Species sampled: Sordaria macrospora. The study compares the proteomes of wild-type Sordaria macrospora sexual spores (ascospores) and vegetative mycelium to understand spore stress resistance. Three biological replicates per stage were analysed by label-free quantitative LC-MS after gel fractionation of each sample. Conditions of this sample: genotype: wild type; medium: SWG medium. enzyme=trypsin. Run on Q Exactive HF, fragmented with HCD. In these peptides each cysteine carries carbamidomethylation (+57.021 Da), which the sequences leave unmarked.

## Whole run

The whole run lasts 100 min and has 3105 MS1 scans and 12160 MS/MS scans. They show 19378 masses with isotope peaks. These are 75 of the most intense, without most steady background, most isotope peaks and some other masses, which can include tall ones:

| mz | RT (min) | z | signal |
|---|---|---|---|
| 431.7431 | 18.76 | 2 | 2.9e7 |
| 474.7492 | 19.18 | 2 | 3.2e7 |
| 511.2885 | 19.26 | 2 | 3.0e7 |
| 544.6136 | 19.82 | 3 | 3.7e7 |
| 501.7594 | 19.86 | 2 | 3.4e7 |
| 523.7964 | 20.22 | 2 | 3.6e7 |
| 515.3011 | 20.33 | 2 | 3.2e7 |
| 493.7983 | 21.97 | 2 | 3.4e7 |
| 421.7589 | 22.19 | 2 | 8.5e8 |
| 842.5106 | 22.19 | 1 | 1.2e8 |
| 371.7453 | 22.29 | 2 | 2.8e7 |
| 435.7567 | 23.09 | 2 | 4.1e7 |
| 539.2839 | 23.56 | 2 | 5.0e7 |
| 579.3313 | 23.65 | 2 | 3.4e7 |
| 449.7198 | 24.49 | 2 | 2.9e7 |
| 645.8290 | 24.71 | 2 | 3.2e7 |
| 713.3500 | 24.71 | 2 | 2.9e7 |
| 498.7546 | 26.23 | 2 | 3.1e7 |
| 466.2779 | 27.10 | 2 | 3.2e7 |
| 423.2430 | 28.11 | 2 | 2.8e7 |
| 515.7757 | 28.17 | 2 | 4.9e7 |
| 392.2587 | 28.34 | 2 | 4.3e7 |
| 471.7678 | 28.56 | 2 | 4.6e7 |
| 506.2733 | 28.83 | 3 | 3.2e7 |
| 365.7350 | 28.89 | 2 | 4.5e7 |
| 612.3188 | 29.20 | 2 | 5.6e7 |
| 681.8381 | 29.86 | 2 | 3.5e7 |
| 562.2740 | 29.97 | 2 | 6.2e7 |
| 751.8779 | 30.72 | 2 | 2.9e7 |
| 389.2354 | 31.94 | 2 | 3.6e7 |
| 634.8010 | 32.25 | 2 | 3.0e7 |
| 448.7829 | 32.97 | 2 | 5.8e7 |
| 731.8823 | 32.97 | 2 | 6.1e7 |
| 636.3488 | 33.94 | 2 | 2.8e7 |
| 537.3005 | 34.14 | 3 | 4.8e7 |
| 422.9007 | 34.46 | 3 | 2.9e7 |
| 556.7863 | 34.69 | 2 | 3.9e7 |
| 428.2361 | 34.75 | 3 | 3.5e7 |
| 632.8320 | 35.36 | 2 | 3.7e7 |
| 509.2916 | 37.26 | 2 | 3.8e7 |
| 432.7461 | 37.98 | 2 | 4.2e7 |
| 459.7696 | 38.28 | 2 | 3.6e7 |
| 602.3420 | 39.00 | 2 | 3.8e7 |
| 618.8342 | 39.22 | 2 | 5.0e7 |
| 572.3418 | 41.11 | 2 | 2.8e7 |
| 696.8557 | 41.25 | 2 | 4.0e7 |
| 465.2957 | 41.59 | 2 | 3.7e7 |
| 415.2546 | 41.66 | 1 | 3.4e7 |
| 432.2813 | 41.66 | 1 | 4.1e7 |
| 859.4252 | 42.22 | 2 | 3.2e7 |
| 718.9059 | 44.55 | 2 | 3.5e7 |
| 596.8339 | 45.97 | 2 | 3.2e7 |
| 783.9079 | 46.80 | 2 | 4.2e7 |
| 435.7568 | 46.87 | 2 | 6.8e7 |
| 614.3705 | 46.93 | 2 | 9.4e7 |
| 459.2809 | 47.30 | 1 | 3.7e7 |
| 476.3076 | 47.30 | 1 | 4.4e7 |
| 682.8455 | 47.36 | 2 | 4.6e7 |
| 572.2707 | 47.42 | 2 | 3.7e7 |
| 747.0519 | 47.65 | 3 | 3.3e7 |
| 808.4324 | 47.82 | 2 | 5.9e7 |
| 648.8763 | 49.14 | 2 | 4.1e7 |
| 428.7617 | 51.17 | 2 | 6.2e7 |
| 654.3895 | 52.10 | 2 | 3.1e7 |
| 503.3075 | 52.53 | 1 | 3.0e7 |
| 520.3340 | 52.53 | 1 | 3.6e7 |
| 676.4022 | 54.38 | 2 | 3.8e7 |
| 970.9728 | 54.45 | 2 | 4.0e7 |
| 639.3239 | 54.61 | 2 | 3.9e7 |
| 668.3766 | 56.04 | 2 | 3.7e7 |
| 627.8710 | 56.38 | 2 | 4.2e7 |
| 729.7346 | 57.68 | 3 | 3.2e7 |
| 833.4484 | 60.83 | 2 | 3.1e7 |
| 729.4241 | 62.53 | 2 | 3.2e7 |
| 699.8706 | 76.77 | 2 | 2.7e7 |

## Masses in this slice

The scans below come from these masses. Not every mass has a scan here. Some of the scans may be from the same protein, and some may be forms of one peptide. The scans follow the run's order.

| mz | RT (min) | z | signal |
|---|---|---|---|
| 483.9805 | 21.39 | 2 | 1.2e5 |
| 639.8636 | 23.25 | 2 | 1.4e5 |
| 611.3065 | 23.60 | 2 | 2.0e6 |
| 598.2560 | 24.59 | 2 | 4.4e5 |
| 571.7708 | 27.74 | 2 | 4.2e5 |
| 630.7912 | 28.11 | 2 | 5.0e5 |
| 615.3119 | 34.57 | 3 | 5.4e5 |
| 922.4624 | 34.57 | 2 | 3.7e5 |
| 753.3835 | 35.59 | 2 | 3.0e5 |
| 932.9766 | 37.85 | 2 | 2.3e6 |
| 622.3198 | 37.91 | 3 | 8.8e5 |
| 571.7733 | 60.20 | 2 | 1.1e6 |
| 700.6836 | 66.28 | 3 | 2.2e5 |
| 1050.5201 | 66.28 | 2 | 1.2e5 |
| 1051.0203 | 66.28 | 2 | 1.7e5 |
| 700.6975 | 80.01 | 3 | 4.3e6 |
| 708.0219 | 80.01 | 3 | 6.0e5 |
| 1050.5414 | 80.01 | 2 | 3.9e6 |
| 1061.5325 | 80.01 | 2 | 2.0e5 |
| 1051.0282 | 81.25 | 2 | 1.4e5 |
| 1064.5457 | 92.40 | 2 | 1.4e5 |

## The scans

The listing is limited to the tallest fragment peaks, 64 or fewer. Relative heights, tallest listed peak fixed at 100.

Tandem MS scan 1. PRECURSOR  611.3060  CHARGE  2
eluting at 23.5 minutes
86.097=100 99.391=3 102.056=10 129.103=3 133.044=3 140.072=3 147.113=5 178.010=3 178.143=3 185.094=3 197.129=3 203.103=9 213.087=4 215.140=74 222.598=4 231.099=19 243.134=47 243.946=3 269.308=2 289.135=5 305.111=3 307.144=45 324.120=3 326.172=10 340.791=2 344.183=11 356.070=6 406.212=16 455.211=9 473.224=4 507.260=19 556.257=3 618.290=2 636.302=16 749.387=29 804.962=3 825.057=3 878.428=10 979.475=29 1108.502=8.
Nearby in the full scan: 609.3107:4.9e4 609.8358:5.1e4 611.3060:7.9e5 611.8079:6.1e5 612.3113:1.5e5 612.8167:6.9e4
Candidates, best first:
1) IETELETVCK [almost certain, 99%]
Fragment matches: 147.11 = y1 | 307.14 = y2 | 406.21 = y3 | 507.26 = y4 | 636.30 = y5 | 749.39 = y6 | 878.43 = y7 | 979.48 = y8 | 243.13 = b2 | 344.18 = b3 | 473.22 = b4 | 129.10 = y1-H2O | 289.14 = y2-H2O | 618.29 = y5-H2O | 326.17 = b3-H2O | 455.21 = b4-H2O | 215.14 = a2 | 203.10 = internal ET-CO | 213.09 = internal ET-H2O | 231.10 = internal ET | 86.10 = immonium L/I | 102.06 = immonium E | 133.04 = immonium C(cam)

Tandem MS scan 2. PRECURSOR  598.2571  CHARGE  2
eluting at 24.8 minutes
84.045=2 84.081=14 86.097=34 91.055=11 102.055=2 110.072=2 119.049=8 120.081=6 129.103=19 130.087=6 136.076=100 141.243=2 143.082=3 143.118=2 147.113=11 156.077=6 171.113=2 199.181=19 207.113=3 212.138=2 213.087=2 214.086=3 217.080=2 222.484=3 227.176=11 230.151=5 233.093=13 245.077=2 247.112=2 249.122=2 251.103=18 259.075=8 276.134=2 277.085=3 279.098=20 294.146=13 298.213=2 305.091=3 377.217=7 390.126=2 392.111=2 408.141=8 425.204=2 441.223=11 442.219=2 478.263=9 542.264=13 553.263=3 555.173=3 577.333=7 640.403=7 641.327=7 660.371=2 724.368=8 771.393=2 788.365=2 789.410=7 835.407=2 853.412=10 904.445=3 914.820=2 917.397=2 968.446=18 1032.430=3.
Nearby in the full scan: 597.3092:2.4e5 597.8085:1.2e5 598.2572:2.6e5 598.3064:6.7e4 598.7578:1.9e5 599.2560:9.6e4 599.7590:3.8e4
Candidates, best first:
1) YDEM[Oxidation]VTFM[Oxidation]K [almost certain, 99%]
Fragment matches: 147.11 = y1 | 294.15 = y2 | 441.22 = y3 | 542.26 = y4 | 641.33 = y5 | 788.37 = y6 | 917.40 = y7 | 1032.43 = y8 | 279.10 = b2 | 408.14 = b3 | 555.17 = b4 | 129.10 = y1-H2O | 130.09 = y1-NH3 | 230.15 = y2-CH4SO | 276.13 = y2-H2O | 377.22 = y3-CH4SO | 478.26 = y4-CH4SO | 577.33 = y5-CH4SO | 724.37 = y6-CH4SO | 853.41 = y7-CH4SO | 390.13 = b3-H2O | 251.10 = a2 | 217.08 = internal DE-CO | 245.08 = internal DE | 247.11 = internal M[Oxidation]V | 249.12 = internal TF | 259.08 = internal EM[Oxidation]-H2O | 277.09 = internal EM[Oxidation] | 392.11 = internal DEM[Oxidation] | 84.05 = immonium E-H2O | 84.08 = immonium K-NH3 | 102.06 = immonium E | 120.08 = immonium F | 136.08 = immonium Y

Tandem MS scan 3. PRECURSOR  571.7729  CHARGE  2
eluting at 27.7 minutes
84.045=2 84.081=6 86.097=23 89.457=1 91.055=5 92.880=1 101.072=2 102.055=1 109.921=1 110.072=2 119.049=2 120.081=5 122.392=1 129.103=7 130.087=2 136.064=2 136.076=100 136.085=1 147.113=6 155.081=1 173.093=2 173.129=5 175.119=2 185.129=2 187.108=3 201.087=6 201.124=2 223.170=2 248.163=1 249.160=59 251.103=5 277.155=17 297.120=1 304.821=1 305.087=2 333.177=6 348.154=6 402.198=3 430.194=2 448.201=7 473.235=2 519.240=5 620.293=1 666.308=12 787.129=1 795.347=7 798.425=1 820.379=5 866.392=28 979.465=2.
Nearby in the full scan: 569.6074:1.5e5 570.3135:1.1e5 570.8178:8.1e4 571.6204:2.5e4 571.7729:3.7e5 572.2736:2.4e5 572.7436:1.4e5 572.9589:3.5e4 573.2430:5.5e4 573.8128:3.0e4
Candidates, best first:
1) YLAEFAS[Formyl]GEK [highly likely, 90%]
Fragment matches: 147.11 = y1 | 333.18 = y3 | 448.20 = y4 | 519.24 = y5 | 666.31 = y6 | 795.35 = y7 | 866.39 = y8 | 979.47 = y9 | 277.16 = b2 | 129.10 = y1-H2O | 130.09 = y1-NH3 | 430.19 = y4-H2O | 249.16 = a2 | 173.09 = internal AE-CO | 185.13 = internal LA | 201.09 = internal AE | 348.15 = internal AEF | 84.05 = immonium E-H2O | 84.08 = immonium K-NH3 | 86.10 = immonium L/I | 102.06 = immonium E | 120.08 = immonium F | 136.08 = immonium Y

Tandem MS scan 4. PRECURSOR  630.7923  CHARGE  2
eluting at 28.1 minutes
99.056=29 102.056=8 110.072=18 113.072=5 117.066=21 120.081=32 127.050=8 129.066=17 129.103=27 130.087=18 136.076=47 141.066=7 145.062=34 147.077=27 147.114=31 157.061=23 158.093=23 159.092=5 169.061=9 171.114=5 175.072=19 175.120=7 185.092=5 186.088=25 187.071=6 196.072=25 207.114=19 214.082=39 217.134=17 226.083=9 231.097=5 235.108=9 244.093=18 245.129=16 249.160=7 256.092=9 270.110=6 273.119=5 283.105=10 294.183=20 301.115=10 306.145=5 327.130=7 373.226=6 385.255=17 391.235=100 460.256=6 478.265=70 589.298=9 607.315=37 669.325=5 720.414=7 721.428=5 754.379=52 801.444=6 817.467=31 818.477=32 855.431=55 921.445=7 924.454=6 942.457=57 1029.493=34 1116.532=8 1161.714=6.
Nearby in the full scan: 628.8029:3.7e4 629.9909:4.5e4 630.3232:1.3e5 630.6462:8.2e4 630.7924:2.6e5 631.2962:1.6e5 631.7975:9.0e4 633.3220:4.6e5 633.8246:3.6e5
Candidates, best first:
1) GSSSSTFESPFK [almost certain, 99%]
Fragment matches: 147.11 = y1 | 294.18 = y2 | 391.24 = y3 | 478.27 = y4 | 607.32 = y5 | 754.38 = y6 | 855.43 = y7 | 942.46 = y8 | 1029.49 = y9 | 1116.53 = y10 | 145.06 = b2 | 129.10 = y1-H2O | 130.09 = y1-NH3 | 373.23 = y3-H2O | 460.26 = y4-H2O | 589.30 = y5-H2O | 924.45 = y8-H2O | 127.05 = b2-H2O | 214.08 = b3-H2O | 301.12 = b4-H2O | 117.07 = a2 | 147.08 = internal SS-CO | 157.06 = internal SS-H2O | 175.07 = internal SS | 185.09 = internal SP | 217.13 = internal PF-CO | 245.13 = internal PF | 102.06 = immonium E | 120.08 = immonium F

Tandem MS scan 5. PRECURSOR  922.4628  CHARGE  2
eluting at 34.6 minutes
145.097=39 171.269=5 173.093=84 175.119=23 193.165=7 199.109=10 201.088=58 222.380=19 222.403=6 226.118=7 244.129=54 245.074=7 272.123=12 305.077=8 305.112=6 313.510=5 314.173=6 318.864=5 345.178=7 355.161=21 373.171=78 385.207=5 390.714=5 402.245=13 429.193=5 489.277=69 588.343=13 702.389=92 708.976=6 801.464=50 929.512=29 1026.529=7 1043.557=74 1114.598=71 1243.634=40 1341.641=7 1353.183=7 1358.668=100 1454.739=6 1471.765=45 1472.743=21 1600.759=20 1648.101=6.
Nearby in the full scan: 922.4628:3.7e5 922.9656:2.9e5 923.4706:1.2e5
Candidates, best first:
1) TAAEIDEANQVNVSNLR [almost certain, 99%]
Fragment matches: 175.12 = y1 | 402.25 = y3 | 489.28 = y4 | 588.34 = y5 | 702.39 = y6 | 801.46 = y7 | 929.51 = y8 | 1043.56 = y9 | 1114.60 = y10 | 1243.63 = y11 | 1358.67 = y12 | 1471.77 = y13 | 173.09 = b2 | 244.13 = b3 | 373.17 = b4 | 1026.53 = y9-NH3 | 1341.64 = y12-NH3 | 1454.74 = y13-NH3 | 226.12 = b3-H2O | 355.16 = b4-H2O | 145.10 = a2 | 345.18 = a4 | 201.09 = internal AE | 245.07 = internal DE | 272.12 = internal AAE | 314.17 = internal AEI | 385.21 = internal AAEI

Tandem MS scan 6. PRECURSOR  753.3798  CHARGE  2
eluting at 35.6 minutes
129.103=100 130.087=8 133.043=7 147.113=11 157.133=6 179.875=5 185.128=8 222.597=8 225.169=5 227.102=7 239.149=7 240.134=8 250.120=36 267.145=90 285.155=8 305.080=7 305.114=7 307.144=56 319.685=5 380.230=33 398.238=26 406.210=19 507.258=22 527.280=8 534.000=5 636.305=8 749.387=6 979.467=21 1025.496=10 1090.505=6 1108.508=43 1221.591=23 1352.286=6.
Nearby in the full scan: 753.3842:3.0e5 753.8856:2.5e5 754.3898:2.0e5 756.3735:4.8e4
Relative to scan 1, this peptide measures about 284.15 Da heavier. Shared peaks include scan 1's y1, y2, y3, y4, y5, y6 and y8. Shifted by that mass: that scan's b2 to 527.28 (b4 here).
Candidates, best first:
1) [Formyl]-QKIETELETVCK [highly likely, 90%]
Fragment matches: 147.11 = y1 | 307.14 = y2 | 406.21 = y3 | 507.26 = y4 | 636.31 = y5 | 749.39 = y6 | 979.47 = y8 | 1108.51 = y9 | 1221.59 = y10 | 285.16 = b2 | 398.24 = b3 | 527.28 = b4 | 129.10 = y1-H2O | 130.09 = y1-NH3 | 1090.51 = y9-H2O | 267.15 = b2-H2O | 380.23 = b3-H2O | 133.04 = immonium C(cam)

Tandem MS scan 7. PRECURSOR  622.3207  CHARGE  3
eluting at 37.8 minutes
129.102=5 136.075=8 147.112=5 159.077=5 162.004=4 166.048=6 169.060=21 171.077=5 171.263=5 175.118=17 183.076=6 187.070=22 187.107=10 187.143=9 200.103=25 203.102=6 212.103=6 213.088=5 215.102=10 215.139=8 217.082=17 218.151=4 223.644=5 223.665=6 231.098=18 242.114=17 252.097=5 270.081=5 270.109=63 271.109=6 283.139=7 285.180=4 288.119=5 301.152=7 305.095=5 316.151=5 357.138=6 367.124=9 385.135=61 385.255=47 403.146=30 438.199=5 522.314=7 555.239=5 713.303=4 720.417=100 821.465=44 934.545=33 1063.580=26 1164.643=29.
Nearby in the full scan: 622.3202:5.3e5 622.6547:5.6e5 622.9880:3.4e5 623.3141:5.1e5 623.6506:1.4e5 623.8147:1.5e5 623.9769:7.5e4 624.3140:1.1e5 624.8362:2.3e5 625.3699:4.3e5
Candidates, best first:
1) [Formyl]-SATDVAQTELTPTHPIR [highly likely, 90%]
Fragment matches: 175.12 = y1 | 385.26 = y3 | 522.31 = y4 | 720.42 = y6 | 821.47 = y7 | 934.55 = y8 | 1063.58 = y9 | 1164.64 = y10 | 187.07 = b2 | 288.12 = b3 | 403.15 = b4 | 169.06 = b2-H2O | 270.11 = b3-H2O | 385.14 = b4-H2O | 555.24 = b6-H2O | 159.08 = a2 | 187.11 = internal DV-CO | 187.14 = internal LT-CO | 200.10 = internal AQ | 203.10 = internal TE-CO | 213.09 = internal TE-H2O | 215.10 = internal DV | 215.14 = internal LT | 217.08 = internal TD | 231.10 = internal TE | 283.14 = internal AQT-H2O | 301.15 = internal AQT | 316.15 = internal TDV

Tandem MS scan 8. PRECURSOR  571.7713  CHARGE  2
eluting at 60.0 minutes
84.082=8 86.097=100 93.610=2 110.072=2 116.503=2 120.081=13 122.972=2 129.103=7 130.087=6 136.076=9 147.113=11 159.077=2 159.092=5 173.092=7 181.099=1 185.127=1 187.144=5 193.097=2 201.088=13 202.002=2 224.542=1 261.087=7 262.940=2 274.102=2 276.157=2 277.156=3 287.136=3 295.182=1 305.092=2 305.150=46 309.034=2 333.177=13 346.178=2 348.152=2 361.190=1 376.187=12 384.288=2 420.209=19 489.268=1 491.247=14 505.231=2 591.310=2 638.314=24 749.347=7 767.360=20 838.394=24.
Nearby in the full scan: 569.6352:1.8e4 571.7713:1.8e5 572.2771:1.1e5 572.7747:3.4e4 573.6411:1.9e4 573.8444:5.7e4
Candidates, best first:
1) [Formyl]-YLAEFASGEK [highly likely, 85%]
2) something else [less likely, 15%]
Fragment matches: 147.11 = y1 | 276.16 = y2 | 333.18 = y3 | 420.21 = y4 | 491.25 = y5 | 638.31 = y6 | 767.36 = y7 | 838.39 = y8 | 305.15 = b2 | 376.19 = b3 | 505.23 = b4 | 129.10 = y1-H2O | 130.09 = y1-NH3 | 749.35 = y7-H2O | 287.14 = b2-H2O | 277.16 = a2 | 159.08 = internal AS | 173.09 = internal AE-CO | 185.13 = internal LA | 201.09 = internal AE | 274.10 = internal SGE | 84.08 = immonium K-NH3 | 86.10 = immonium L/I | 120.08 = immonium F | 136.08 = immonium Y

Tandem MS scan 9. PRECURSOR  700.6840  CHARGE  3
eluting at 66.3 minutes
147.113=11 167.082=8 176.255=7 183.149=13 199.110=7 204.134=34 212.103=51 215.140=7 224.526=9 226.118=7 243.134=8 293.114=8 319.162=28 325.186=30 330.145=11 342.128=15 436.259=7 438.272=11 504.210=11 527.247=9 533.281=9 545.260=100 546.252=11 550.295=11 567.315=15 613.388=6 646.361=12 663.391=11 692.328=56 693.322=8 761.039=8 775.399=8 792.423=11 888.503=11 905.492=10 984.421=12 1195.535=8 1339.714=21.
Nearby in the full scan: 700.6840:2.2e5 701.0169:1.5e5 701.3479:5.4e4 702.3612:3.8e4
Candidates, best first:
1) GPAPLNLEIPNYEFPEDGK [almost certain, 99%]
Fragment matches: 147.11 = y1 | 204.13 = y2 | 319.16 = y3 | 545.26 = y5 | 692.33 = y6 | 984.42 = y8 | 1195.54 = y10 | 226.12 = b3 | 436.26 = b5 | 550.30 = b6 | 663.39 = b7 | 792.42 = b8 | 905.49 = b9 | 527.25 = y5-H2O | 533.28 = b6-NH3 | 646.36 = b7-NH3 | 775.40 = b8-NH3 | 212.10 = internal PN | 215.14 = internal LE-CO | 243.13 = internal LE | 293.11 = internal YE | 325.19 = internal PLN | 342.13 = internal PED | 438.27 = internal PLNL | 504.21 = internal PNYE | 567.32 = internal PLNLE

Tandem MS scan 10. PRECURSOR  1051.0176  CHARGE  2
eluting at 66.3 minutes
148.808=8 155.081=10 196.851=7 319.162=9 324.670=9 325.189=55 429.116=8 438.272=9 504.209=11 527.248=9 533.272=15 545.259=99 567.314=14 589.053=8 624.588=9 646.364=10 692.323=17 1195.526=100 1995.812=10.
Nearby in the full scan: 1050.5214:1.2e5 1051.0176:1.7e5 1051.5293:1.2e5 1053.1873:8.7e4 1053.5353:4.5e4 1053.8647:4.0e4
Candidates, best first:
1) GPAPLNLEIPNYEFPEDGK picked at isotope +1 [more likely than not, 75%]
2) GPAPLN[Deamidated]LEIPNYEFPEDGK [less likely, 15%]
Deamidation and a 13C precursor both add about 1 Da.
Fragment matches under the best match: 319.16 = y3 | 545.26 = y5 | 692.32 = y6 | 1195.53 = y10 | 155.08 = b2 | 527.25 = y5-H2O | 533.27 = b6-NH3 | 646.36 = b7-NH3 | 325.19 = internal PLN | 438.27 = internal PLNL | 504.21 = internal PNYE | 567.31 = internal PLNLE

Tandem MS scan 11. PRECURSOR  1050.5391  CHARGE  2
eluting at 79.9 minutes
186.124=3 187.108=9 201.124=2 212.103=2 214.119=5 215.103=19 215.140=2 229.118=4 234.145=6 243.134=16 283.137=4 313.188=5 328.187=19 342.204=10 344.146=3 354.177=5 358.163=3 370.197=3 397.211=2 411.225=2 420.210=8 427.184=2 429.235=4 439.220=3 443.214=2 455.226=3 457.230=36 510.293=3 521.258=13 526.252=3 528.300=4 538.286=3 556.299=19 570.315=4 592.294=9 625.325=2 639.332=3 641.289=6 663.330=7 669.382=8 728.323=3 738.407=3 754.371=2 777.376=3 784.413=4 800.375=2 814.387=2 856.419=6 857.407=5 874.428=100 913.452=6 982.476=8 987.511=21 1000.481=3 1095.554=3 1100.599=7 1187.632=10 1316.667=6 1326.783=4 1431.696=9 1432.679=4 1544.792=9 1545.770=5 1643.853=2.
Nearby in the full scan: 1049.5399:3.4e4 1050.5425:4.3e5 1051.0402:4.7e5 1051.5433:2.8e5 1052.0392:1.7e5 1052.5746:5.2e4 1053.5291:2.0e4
Candidates, best first:
1) DVLEVLDESLIPNAATGESK [almost certain, 99%]
Fragment matches: 234.15 = y2 | 420.21 = y4 | 521.26 = y5 | 592.29 = y6 | 663.33 = y7 | 777.38 = y8 | 874.43 = y9 | 987.51 = y10 | 1100.60 = y11 | 1187.63 = y12 | 1316.67 = y13 | 1431.70 = y14 | 1544.79 = y15 | 1643.85 = y16 | 215.10 = b2 | 328.19 = b3 | 457.23 = b4 | 556.30 = b5 | 669.38 = b6 | 784.41 = b7 | 913.45 = b8 | 1000.48 = b9 | 856.42 = y9-H2O | 857.41 = y9-NH3 | 439.22 = b4-H2O | 538.29 = b5-H2O | 982.48 = b9-H2O | 1095.55 = b10-H2O | 187.11 = a2 | 429.24 = a4 | 528.30 = a5 | 201.12 = internal SL | 212.10 = internal PN | 215.14 = internal LE-CO | 229.12 = internal EV | 243.13 = internal LE | 342.20 = internal VLE | 354.18 = internal PNAA | 358.16 = internal LDE | 455.23 = internal PNAAT

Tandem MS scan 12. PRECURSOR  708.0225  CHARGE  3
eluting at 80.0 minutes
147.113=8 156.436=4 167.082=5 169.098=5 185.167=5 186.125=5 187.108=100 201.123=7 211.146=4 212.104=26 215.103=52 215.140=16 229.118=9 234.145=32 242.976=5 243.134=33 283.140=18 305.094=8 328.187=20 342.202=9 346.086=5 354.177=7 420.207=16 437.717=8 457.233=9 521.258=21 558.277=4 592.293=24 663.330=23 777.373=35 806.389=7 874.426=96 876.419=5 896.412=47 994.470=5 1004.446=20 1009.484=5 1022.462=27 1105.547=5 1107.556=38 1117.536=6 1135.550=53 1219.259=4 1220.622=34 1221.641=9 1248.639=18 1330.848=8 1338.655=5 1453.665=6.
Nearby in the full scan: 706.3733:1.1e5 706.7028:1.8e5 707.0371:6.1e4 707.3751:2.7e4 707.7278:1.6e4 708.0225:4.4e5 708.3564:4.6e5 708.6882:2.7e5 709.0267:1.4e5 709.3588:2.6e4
Compared with scan 11, the neutral mass is about 21.98 Da heavier. Shared peaks include that scan's b4, y2, y4, y5, y6, y7, y8 and y9. Moved by the same mass: scan 11's b9 to 1022.46, y13 to 1338.66, y14 to 1453.67.
Candidates, best first:
1) DVLEVLDESLIPNAATGESK with a sodium ion in place of a proton (+21.982 Da); the site is not settled [highly likely, 90%]
Fragment matches: 147.11 = y1 | 234.15 = y2 | 420.21 = y4 | 521.26 = y5 | 592.29 = y6 | 663.33 = y7 | 777.37 = y8 | 874.43 = y9 | 437.72 = y9++ | 1338.66 = y13 | 1453.67 = y14 | 215.10 = b2 | 328.19 = b3 | 457.23 = b4 | 1022.46 = b9 | 1135.55 = b10 | 1248.64 = b11 | 1004.45 = b9-H2O | 1117.54 = b10-H2O | 187.11 = a2 | 994.47 = a9 | 1107.56 = a10 | 201.12 = internal SL | 211.15 = internal IP | 212.10 = internal PN | 215.14 = internal LE-CO | 229.12 = internal EV | 243.13 = internal LE | 283.14 = internal PNA | 342.20 = internal VLE | 354.18 = internal PNAA

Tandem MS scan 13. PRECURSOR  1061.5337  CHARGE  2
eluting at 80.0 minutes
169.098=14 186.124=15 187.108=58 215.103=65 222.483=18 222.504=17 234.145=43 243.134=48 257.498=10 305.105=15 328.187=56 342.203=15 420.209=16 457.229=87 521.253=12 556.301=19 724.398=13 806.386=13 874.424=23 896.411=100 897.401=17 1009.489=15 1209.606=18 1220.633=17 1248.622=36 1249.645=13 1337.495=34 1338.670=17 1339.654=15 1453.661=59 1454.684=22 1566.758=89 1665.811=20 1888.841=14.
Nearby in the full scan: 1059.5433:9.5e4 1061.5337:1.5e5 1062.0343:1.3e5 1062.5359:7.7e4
The same neutral mass and time as scan 12, whose b4, b11, y2, y4, y5, y9, y13 and y14 are here too. So this is probably the same peptide, though this scan can't settle it alone.
Candidates, best first: not identified

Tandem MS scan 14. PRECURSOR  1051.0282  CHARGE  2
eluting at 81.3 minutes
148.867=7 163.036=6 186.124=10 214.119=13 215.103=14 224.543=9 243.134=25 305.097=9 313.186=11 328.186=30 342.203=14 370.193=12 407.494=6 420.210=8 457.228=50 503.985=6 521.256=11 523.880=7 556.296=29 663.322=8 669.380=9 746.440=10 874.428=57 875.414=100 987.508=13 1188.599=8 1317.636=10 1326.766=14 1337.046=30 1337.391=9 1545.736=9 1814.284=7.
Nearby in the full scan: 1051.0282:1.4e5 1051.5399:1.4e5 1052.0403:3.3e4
Candidates, best first: no peptide assigned

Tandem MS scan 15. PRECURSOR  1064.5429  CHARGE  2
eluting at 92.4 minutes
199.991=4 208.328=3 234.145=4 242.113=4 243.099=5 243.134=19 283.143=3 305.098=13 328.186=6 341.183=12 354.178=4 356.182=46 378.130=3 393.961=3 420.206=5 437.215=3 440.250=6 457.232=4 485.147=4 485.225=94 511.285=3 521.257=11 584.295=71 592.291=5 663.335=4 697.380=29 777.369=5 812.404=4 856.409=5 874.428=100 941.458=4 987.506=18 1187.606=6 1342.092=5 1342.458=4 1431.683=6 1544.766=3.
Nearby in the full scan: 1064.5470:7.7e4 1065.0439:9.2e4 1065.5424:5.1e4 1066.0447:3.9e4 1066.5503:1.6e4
Relative to scan 11, the neutral mass is about 28.01 Da heavier. Shared peaks include scan 11's y6, y7, y8, y9, y10, y12, y14 and y15. Shifted by that mass: scan 11's b4 to 485.23, b5 to 584.30, b6 to 697.38, b7 to 812.40, b8 to 941.46.
Candidates, best first:
1) [Formyl]-DVLEVLDESLIPNAATGESK [highly likely, 90%]
Fragment matches: 234.15 = y2 | 420.21 = y4 | 521.26 = y5 | 592.29 = y6 | 663.34 = y7 | 777.37 = y8 | 874.43 = y9 | 987.51 = y10 | 1187.61 = y12 | 1431.68 = y14 | 1544.77 = y15 | 243.10 = b2 | 356.18 = b3 | 485.23 = b4 | 584.30 = b5 | 697.38 = b6 | 812.40 = b7 | 941.46 = b8 | 856.41 = y9-H2O | 328.19 = a3 | 457.23 = a4 | 243.13 = internal LE | 354.18 = internal PNAA

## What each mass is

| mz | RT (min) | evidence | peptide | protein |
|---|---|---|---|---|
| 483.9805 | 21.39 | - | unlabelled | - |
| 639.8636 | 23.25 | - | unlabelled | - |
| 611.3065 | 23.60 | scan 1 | IETELETVCK | 14-3-3 domain-containing protein (A0A8S9A2I6) |
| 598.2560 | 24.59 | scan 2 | YDEM[Oxidation]VTFM[Oxidation]K | 14-3-3 domain-containing protein (A0A8S9A2I6) |
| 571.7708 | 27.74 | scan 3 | YLAEFAS[Formyl]GEK | 14-3-3 domain-containing protein (A0A8S9A2I6) |
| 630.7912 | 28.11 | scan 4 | GSSSSTFESPFK | Cytochrome b-c1 complex subunit Rieske, mitochondrial (A0A8S8ZFT7) |
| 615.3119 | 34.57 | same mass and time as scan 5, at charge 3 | TAAEIDEANQVNVSNLR | Cytochrome b-c1 complex subunit Rieske, mitochondrial (A0A8S8ZFT7) |
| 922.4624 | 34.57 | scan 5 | TAAEIDEANQVNVSNLR | Cytochrome b-c1 complex subunit Rieske, mitochondrial (A0A8S8ZFT7) |
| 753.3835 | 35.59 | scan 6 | [Formyl]-QKIETELETVCK | 14-3-3 domain-containing protein (A0A8S9A2I6) |
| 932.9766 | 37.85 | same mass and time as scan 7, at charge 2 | [Formyl]-SATDVAQTELTPTHPIR | 14-3-3 domain-containing protein (A0A8S9A2I6) |
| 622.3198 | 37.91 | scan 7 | [Formyl]-SATDVAQTELTPTHPIR | 14-3-3 domain-containing protein (A0A8S9A2I6) |
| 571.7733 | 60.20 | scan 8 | [Formyl]-YLAEFASGEK | 14-3-3 domain-containing protein (A0A8S9A2I6) |
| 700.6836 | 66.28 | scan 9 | GPAPLNLEIPNYEFPEDGK | Cytochrome b-c1 complex subunit Rieske, mitochondrial (A0A8S8ZFT7) |
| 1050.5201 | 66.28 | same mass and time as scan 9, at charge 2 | GPAPLNLEIPNYEFPEDGK | Cytochrome b-c1 complex subunit Rieske, mitochondrial (A0A8S8ZFT7) |
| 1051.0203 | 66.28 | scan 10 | GPAPLNLEIPNYEFPEDGK picked at isotope +1 (uncertain) | Cytochrome b-c1 complex subunit Rieske, mitochondrial (A0A8S8ZFT7) |
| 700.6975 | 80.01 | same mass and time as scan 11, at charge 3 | DVLEVLDESLIPNAATGESK | 14-3-3 domain-containing protein (A0A8S9A2I6) |
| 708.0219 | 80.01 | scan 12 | DVLEVLDESLIPNAATGESK, carrying a sodium ion in place of a proton (+21.982 Da) at an undetermined site | 14-3-3 domain-containing protein (A0A8S9A2I6) |
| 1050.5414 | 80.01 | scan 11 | DVLEVLDESLIPNAATGESK | 14-3-3 domain-containing protein (A0A8S9A2I6) |
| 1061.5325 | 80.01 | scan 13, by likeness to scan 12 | DVLEVLDESLIPNAATGESK plus a sodium ion in place of a proton (+21.982 Da), site not determined | 14-3-3 domain-containing protein (A0A8S9A2I6) |
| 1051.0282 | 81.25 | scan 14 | unlabelled | - |
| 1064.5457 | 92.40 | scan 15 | [Formyl]-DVLEVLDESLIPNAATGESK | 14-3-3 domain-containing protein (A0A8S9A2I6) |

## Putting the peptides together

- Scans 1, 2, 3, 6, 7, 8, 11, 12 and 15: 6 peptides of 14-3-3 domain-containing protein (SMACR_04577, A0A8S9A2I6). These scans cover residues 21-29, 67-98, 111-120 and 134-150 of its 247 residues.
- Scans 4, 5, 9 and 10: 3 peptides of Cytochrome b-c1 complex subunit Rieske, mitochondrial (SMACR_04732, A0A8S8ZFT7). These scans cover residues 114-125, 218-234 and 290-308 of its 312 residues.